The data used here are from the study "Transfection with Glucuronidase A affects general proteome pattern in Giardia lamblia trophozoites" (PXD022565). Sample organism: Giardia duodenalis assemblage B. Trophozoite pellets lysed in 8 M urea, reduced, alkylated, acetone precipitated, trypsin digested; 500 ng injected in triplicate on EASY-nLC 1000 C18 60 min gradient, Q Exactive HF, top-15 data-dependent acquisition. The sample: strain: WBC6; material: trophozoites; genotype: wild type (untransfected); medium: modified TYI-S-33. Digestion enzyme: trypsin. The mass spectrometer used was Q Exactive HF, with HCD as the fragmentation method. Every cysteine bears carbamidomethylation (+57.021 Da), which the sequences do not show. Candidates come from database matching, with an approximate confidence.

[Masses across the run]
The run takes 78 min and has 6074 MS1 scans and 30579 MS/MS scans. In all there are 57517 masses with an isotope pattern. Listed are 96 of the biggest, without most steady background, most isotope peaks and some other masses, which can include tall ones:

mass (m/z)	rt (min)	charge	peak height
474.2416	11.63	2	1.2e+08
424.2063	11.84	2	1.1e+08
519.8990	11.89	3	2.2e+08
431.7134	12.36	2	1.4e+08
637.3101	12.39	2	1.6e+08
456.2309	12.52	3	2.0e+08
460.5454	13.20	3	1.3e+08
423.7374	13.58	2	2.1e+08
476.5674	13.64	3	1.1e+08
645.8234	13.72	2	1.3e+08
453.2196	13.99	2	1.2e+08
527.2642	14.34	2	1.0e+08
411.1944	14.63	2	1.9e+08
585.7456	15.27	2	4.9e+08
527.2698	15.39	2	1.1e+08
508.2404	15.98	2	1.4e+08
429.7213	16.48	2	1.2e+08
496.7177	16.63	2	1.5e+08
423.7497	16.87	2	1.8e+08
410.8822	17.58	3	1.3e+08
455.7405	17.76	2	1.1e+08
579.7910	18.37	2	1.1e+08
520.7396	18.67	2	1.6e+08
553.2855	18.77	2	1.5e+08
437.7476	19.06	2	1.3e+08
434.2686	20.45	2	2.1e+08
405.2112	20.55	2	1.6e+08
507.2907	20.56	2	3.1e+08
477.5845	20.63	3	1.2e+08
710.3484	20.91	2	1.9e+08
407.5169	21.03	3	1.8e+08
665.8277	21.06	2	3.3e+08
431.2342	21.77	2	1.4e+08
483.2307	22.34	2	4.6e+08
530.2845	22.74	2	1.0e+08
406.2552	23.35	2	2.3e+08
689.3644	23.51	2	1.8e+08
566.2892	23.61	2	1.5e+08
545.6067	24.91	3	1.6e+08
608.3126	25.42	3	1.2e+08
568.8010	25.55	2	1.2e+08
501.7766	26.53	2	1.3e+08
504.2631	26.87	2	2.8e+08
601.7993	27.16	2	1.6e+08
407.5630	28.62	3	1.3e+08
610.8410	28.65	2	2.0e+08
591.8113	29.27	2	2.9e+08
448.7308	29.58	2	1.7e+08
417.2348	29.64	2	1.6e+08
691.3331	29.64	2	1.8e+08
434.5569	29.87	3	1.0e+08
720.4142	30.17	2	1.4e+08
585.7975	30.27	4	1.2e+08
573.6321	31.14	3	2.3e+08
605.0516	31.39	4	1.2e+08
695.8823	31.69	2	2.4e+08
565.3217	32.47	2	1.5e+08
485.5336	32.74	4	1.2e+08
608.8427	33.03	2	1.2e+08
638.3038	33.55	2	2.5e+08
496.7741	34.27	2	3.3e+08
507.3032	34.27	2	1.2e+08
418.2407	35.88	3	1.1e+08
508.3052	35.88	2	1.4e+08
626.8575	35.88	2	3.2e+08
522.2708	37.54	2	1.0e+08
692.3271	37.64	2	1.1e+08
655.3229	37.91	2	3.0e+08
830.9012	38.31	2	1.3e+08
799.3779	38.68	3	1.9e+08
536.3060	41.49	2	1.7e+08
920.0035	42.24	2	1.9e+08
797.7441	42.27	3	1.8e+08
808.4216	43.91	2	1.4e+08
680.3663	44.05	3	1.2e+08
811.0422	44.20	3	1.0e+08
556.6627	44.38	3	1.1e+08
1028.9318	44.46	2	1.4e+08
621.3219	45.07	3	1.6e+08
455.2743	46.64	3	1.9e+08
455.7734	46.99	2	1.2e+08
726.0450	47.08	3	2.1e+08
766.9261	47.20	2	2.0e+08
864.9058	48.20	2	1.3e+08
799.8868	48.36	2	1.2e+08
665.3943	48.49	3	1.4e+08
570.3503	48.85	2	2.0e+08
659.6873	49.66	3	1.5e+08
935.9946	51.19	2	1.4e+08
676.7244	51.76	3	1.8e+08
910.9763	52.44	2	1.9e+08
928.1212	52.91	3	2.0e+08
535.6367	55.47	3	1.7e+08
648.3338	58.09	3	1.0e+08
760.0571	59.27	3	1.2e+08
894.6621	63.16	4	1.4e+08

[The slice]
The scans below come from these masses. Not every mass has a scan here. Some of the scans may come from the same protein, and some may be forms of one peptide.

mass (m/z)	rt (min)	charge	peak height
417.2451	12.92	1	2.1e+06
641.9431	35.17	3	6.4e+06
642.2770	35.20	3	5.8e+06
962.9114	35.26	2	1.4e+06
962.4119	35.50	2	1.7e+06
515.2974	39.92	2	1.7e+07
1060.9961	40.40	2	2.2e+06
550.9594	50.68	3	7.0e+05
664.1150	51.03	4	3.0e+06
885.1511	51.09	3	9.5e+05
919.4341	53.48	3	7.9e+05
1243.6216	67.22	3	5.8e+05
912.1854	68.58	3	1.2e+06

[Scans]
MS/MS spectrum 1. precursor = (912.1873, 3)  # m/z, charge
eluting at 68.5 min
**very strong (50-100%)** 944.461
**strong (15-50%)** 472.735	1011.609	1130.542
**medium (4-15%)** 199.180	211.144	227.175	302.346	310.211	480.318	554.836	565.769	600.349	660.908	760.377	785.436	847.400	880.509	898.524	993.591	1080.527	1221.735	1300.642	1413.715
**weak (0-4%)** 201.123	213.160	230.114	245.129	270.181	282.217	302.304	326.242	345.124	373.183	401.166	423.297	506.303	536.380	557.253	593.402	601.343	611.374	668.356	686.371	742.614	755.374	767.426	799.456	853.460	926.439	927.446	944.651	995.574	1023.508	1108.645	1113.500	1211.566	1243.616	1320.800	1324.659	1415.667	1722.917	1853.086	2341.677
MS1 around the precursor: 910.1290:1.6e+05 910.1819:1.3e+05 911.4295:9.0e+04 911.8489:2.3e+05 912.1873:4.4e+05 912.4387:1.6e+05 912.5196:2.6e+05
Top candidate: LLVTQTELLPLVLGIWPSCPSLQR selected as M+1
Confidence in the match: very strong
Other contenders: none
Marked peaks:
199.180: a2
201.123: internal VT
211.144: internal LP
213.160: internal LV
227.175: b2
230.114: internal TQ
270.181: internal VLG
310.211: internal PLV
326.242: b3
345.124: internal PSC
423.297: internal LPLV
472.735: y8 2+
480.318: internal PLVLG
557.253: y9-NH3 2+
565.769: y9 2+
593.402: internal PLVLGI
600.349: y5
760.377: y6
767.426: b7-H2O
785.436: b7
847.400: y7
853.460: y15-NH3 2+
880.509: b8-H2O
898.524: b8
926.439: y8-H2O
927.446: y8-NH3
944.461: y8
993.591: b9-H2O
1011.609: b9
1108.645: b10
1113.500: y9-NH3
1130.542: y9
1221.735: b11
1243.616: y10
1300.642: y11
1320.800: b12
1413.715: y12
1722.917: y15

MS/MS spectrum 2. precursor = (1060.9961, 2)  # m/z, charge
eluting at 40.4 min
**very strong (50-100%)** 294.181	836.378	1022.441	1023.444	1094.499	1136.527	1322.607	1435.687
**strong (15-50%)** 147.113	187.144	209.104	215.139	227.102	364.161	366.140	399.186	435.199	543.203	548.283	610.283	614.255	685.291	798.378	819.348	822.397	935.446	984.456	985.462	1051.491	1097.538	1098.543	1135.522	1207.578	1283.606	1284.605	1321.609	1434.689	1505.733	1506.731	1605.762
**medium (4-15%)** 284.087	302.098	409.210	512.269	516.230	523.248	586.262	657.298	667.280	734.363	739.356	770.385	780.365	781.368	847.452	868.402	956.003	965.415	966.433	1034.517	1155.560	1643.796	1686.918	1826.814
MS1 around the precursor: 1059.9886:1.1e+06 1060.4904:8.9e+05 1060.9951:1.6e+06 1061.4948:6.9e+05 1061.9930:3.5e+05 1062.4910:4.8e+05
Top candidate: TLEGDPSVDIPEEYSNDLK
Confidence in the match: strong
Other contenders: none
Marked peaks:
147.113: y1
187.144: a2
215.139: b2
284.087: internal EGD-H2O
302.098: internal EGD
399.186: internal DPSV
512.269: internal PSVDI
516.230: b5
739.356: y6
781.368: b8-H2O
868.402: y7
1094.499: y9
1207.578: y10
1322.607: y11
1605.762: y14
Further peaks fit a co-eluting peptide: YSPEHALWLGEPESNDFK, charge 2, m/z 1060.00; its peaks: y2 294.181, y3 409.210, y4 523.248, y5 610.283, b5 614.255, b6 685.291, b7 798.378, y7 836.378, y8 965.415, b8 984.456, y9 1022.441, b9 1097.538, y10 1135.522, b11 1283.606, y11 1321.609, y12 1434.689, y13 1505.733

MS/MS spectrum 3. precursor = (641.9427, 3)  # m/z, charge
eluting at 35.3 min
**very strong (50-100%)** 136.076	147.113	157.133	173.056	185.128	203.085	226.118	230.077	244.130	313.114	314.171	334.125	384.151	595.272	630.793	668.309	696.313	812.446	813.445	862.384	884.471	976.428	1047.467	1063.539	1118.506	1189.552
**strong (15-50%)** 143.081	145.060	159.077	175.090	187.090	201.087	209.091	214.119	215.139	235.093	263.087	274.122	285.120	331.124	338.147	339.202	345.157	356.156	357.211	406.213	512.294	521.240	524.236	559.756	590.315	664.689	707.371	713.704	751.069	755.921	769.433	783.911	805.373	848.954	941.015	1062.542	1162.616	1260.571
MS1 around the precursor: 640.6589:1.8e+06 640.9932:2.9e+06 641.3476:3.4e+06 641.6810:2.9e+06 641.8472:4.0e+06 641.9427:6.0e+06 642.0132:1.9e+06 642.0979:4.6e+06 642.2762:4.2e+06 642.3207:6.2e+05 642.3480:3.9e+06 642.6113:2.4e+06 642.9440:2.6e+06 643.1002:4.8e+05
Top candidate: DGGTAMMAAAANGHFDCVK
Confidence in the match: very strong
Other contenders: none
Marked peaks:
145.060: a2
147.113: y1
173.056: b2
214.119: internal AAA
230.077: b3
274.122: internal MAA
313.114: b4-H2O
331.124: b4
334.125: internal AMM
345.157: internal MAAA
384.151: b5-H2O
406.213: y3
521.240: y4
524.236: y9 2+
559.756: y10 2+
595.272: y11 2+
630.793: y12 2+
668.309: y5
696.313: y13 2+
805.373: y6
862.384: y7
976.428: y8
1047.467: y9
1118.506: y10
1189.552: y11
1260.571: y12

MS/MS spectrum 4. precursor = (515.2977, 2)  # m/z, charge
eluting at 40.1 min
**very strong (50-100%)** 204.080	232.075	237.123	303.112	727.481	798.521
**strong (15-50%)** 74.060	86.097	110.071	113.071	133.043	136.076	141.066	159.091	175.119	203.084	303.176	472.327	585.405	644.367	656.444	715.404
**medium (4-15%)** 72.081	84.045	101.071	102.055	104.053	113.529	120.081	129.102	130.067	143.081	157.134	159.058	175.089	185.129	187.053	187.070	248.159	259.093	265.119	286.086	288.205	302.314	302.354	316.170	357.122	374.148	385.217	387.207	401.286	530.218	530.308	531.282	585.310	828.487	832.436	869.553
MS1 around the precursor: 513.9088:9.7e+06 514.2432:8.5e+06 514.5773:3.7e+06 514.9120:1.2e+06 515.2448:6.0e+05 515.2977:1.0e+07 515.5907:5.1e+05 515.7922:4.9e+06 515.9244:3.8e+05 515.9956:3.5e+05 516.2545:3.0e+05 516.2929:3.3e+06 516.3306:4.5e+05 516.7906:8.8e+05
Top candidate: CAAAALALLR
Confidence in the match: very strong
Other contenders: none
Source protein: Uncharacterized protein (QR46_1782, A0A132NVX4)
Marked peaks:
86.097: immonium L/I
133.043: a1
143.081: internal AA
157.134: internal AL-CO
175.119: y1
185.129: internal AL
204.080: a2
232.075: b2
288.205: y2
303.112: b3
374.148: b4
401.286: y3
472.327: y4
585.405: y5
656.444: y6
727.481: y7
798.521: y8
869.553: y9

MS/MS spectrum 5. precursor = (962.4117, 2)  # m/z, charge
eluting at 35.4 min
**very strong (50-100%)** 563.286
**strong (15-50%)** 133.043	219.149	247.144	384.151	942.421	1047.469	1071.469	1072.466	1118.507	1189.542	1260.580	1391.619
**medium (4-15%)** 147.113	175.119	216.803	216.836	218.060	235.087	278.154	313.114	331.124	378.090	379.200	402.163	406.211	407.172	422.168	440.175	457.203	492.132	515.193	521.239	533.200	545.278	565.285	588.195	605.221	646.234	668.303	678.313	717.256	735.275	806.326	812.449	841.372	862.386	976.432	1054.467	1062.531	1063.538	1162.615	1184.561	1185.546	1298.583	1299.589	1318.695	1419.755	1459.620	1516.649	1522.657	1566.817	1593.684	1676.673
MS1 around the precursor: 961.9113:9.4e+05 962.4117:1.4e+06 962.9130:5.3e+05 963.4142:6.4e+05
The same neutral mass as scan 3, at another charge and at about the same time. Shared peaks include that scan's y4, y5, y7, y8, y9, y10, y11 and y12.
Top candidate: DGGTAMMAAAANGHFDCVK
Confidence in the match: very strong
Other contenders: none
Marked peaks:
133.043: immonium C(cam)
147.113: y1
313.114: b4-H2O
331.124: b4
384.151: b5-H2O
402.163: b5
406.211: y3
515.193: b6-H2O
521.239: y4
533.200: b6
646.234: b7-H2O
668.303: y5
735.275: b8
806.326: b9
862.386: y7
976.432: y8
1047.469: y9
1118.507: y10
1189.542: y11
1260.580: y12
1391.619: y13
1522.657: y14
1593.684: y15

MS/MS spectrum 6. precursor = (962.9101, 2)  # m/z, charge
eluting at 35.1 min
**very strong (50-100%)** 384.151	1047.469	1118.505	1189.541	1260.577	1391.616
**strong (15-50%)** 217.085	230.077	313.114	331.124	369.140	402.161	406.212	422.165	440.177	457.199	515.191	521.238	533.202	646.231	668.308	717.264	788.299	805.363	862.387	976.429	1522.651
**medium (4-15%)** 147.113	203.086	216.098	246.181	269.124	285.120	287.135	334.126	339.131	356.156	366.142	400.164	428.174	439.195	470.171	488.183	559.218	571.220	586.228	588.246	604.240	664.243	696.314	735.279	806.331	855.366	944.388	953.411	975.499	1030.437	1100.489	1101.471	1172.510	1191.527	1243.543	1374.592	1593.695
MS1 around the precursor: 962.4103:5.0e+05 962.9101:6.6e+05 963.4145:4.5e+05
Top candidate: DGGTAMMAAAANGHFDCVK selected as M+1
Confidence in the match: very strong
Other contenders: none
Marked peaks:
147.113: y1
203.086: internal AM
216.098: internal GGT
230.077: b3
246.181: y2
287.135: internal GGTA
313.114: b4-H2O
331.124: b4
334.126: internal AMM
384.151: b5-H2O
400.164: internal HFD
402.161: b5
406.212: y3
515.191: b6-H2O
521.238: y4
533.202: b6
646.231: b7-H2O
664.243: b7
668.308: y5
696.314: y13 2+
717.264: b8-H2O
735.279: b8
788.299: b9-H2O
805.363: y6
862.387: y7
953.411: prec-H2O 2+
976.429: y8
1030.437: y9-NH3
1047.469: y9
1100.489: y10-H2O
1101.471: y10-NH3
1118.505: y10
1172.510: y11-NH3
1189.541: y11
1243.543: y12-NH3
1260.577: y12
1374.592: y13-NH3
1391.616: y13
1522.651: y14
1593.695: y15

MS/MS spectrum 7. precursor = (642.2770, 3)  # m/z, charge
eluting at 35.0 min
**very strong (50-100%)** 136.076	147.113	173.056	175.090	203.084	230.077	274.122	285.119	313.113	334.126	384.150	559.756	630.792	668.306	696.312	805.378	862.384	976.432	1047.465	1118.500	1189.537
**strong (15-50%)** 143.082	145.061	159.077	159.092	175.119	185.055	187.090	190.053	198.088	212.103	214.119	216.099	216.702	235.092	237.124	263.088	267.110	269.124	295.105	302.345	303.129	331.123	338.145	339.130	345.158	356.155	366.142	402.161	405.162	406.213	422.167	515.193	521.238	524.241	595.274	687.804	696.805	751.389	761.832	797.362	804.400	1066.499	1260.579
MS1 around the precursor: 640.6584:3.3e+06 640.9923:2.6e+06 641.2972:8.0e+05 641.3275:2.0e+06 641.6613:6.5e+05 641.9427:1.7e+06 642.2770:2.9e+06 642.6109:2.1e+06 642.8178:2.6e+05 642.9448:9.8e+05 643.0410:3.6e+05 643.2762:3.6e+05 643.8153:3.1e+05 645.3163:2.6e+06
Top candidate: DGGTAMMAAAANGHFDCVK selected as M+1
Confidence in the match: very strong
Other contenders: none
Marked peaks:
143.082: internal AA
145.061: a2
147.113: y1
159.077: internal GT
173.056: b2
175.090: internal AM-CO
198.088: internal GGT-H2O
203.084: internal AM
214.119: internal AAA
216.099: internal GGT
230.077: b3
235.092: internal MM-CO
263.088: internal MM
274.122: internal MAA
303.129: a4
313.113: b4-H2O
331.123: b4
334.126: internal AMM
345.158: internal MAAA
384.150: b5-H2O
402.161: b5
405.162: internal AMMA
406.213: y3
515.193: b6-H2O
521.238: y4
524.241: y9 2+
559.756: y10 2+
595.274: y11 2+
630.792: y12 2+
668.306: y5
687.804: y13-NH3 2+
696.312: y13 2+
761.832: y14 2+
862.384: y7
976.432: y8
1047.465: y9
1118.500: y10
1189.537: y11
1260.579: y12

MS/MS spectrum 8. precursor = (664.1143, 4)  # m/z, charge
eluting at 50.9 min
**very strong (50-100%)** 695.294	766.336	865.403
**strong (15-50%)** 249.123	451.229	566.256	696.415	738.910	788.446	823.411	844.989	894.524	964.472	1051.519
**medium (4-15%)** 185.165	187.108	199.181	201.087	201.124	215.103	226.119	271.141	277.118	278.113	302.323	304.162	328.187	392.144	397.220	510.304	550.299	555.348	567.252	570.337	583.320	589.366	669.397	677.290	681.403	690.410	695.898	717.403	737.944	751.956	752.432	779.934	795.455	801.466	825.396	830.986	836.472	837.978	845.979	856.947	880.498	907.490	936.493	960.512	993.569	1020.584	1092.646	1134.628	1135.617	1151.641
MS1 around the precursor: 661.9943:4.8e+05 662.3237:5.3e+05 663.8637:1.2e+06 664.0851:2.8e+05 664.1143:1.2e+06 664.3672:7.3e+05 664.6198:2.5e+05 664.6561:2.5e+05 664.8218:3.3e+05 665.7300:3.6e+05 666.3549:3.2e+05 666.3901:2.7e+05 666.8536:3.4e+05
Top candidate: SVGPNKLPNLNKVDVLVVAEDFER selected as M+1
Confidence in the match: very strong
Other contenders: none
Marked peaks:
187.108: b2
201.087: internal AE
215.103: internal VD
226.119: y3 2+
249.123: internal FE-CO
277.118: internal FE
304.162: y2
328.187: internal DVL
392.144: internal EDF
397.220: internal GPNK
451.229: y3
566.256: y4
583.320: b6
677.290: y5-H2O
681.403: b13 2+
695.294: y5
738.910: b14 2+
766.336: y6
779.934: b15-NH3 2+
788.446: b15 2+
836.472: b16-NH3 2+
844.989: b16 2+
865.403: y7
894.524: b17 2+
907.490: b9
964.472: y8
1020.584: b10
1134.628: b11

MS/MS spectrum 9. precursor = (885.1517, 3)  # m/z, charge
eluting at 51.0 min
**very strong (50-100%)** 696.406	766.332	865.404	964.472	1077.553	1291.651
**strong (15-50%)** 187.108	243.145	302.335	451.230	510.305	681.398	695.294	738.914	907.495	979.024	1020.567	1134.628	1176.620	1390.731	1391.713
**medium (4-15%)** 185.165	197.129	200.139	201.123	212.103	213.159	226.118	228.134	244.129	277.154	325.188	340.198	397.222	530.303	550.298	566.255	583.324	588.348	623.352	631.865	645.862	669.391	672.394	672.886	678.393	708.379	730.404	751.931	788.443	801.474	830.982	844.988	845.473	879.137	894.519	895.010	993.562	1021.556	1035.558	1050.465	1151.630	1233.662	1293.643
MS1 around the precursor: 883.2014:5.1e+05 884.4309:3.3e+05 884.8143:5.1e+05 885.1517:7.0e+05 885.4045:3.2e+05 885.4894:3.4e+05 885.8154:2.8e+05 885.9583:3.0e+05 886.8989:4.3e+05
Top candidate: SVGPNKLPNLNKVDVLVVAEDFER selected as M+1
Confidence in the match: very strong
Other contenders: none
Marked peaks:
185.165: internal VL-CO
187.108: b2
200.139: internal NL-CO
212.103: internal PN
213.159: internal VL
226.118: y3 2+
228.134: internal NL
243.145: internal NK
244.129: b3
325.188: internal LPN
340.198: b7-NH3 2+
397.222: internal GPNK
451.230: y3
566.255: y4
583.324: b6
623.352: b12-NH3 2+
631.865: b12 2+
672.394: b13-H2O 2+
672.886: b13-NH3 2+
678.393: b7-H2O
681.398: b13 2+
695.294: y5
696.406: b7
730.404: b14-NH3 2+
738.914: b14 2+
766.332: y6
788.443: b15 2+
844.988: b16 2+
865.404: y7
879.137: prec-NH3 3+
894.519: b17 2+
907.495: b9
964.472: y8
979.024: y17 2+
1020.567: b10
1035.558: y18 2+
1077.553: y9
1134.628: b11
1176.620: y10
1233.662: y22 2+
1291.651: y11
1390.731: y12

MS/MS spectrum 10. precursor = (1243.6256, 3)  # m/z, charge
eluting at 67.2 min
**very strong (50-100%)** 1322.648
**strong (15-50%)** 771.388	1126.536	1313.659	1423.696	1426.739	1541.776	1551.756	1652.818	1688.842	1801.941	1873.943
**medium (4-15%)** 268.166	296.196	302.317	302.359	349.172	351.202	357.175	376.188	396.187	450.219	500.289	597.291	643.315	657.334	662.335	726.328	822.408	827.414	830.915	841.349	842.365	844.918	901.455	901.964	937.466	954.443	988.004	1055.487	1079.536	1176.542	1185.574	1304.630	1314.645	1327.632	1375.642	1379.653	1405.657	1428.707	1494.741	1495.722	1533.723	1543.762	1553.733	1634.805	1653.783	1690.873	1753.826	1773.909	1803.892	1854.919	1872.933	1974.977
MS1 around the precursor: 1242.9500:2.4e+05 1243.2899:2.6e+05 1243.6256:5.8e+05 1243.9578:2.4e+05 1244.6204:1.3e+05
Top candidate: ITVIDDIEREEIDFIATTTGATPVATIDEFTSDK selected as M+2
Confidence in the match: very strong
Other contenders: none
Marked peaks:
268.166: internal PVA
296.196: b3-H2O
349.172: y3
376.188: internal IDF
450.219: y4
597.291: y5
657.334: b6
726.328: y6
771.388: b13 2+
841.349: y7
844.918: b14 2+
901.455: b15 2+
901.964: b15 2+ M+1
954.443: y8
1055.487: y9
1079.536: b19-H2O 2+
1126.536: y10
1304.630: y12-H2O
1313.659: b11
1322.648: y12
1327.632: y25-H2O 2+
1405.657: y13-H2O
1423.696: y13
1426.739: b12
1494.741: y14
1533.723: y15-H2O
1541.776: b13
1551.756: y15
1634.805: y16-H2O
1652.818: y16
1688.842: b14
1753.826: y17
1801.941: b15
1854.919: y18
1872.933: b16
1873.943: b16 M+1

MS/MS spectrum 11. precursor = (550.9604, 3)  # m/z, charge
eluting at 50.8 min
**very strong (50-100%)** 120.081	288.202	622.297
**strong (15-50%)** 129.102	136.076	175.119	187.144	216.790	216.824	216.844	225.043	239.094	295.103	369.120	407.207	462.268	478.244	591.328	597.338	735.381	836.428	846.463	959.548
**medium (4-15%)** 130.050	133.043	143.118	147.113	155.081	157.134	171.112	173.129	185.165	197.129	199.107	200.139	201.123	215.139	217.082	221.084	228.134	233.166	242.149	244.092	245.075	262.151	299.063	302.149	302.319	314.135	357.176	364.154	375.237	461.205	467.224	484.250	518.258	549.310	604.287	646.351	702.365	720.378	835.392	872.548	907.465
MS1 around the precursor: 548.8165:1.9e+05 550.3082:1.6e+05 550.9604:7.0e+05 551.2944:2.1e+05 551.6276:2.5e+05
Top candidate: IGNQALFATICSLSR
Confidence in the match: very strong
Other contenders: none
Marked peaks:
120.081: immonium F
133.043: immonium C(cam)
143.118: a2
171.112: b2
175.119: y1
262.151: y2
375.237: y3
462.268: y4
467.224: b5-NH3
484.250: b5
597.338: b6
604.287: y5-H2O
622.297: y5
735.381: y6
836.428: y7
907.465: y8

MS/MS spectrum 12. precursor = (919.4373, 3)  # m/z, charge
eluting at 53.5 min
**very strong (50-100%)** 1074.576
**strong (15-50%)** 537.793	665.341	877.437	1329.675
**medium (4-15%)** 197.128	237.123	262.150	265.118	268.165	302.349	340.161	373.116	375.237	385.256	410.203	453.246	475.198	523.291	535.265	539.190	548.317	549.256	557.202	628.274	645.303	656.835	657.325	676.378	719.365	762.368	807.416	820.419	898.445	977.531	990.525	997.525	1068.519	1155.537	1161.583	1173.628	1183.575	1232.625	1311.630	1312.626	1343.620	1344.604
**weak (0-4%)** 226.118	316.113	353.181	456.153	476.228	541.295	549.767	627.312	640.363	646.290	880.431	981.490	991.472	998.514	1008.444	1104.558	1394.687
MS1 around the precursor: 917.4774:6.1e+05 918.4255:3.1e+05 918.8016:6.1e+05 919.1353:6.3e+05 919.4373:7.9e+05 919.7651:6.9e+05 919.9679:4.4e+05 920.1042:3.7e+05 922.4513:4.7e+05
Top candidate: GICSNIFSEPDCTTVPGIMQYPLR selected as M+1
Confidence in the match: strong
Other contenders: none
Marked peaks:
268.165: internal PGI
373.116: internal PDC
385.256: y3
475.198: internal ICSN
537.793: y9 2+
548.317: y4
628.274: b6-NH3
645.303: b6
676.378: y5
807.416: y6
977.531: y8
1008.444: b9
1074.576: y9

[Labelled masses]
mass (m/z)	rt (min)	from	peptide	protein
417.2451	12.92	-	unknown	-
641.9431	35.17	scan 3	DGGTAMMAAAANGHFDCVK	-
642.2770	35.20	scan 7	DGGTAMMAAAANGHFDCVK selected as M+1	-
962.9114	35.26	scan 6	DGGTAMMAAAANGHFDCVK selected as M+1	-
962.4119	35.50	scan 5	DGGTAMMAAAANGHFDCVK	-
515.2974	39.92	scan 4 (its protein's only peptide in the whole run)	CAAAALALLR	Uncharacterized protein (A0A132NVX4) (rests on one peptide)
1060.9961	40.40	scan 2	TLEGDPSVDIPEEYSNDLK	-
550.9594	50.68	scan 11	IGNQALFATICSLSR	-
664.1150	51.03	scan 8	SVGPNKLPNLNKVDVLVVAEDFER selected as M+1	-
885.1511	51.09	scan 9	SVGPNKLPNLNKVDVLVVAEDFER selected as M+1	-
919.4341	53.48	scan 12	GICSNIFSEPDCTTVPGIMQYPLR selected as M+1	-
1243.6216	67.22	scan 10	ITVIDDIEREEIDFIATTTGATPVATIDEFTSDK selected as M+2	-
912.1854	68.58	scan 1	LLVTQTELLPLVLGIWPSCPSLQR selected as M+1	-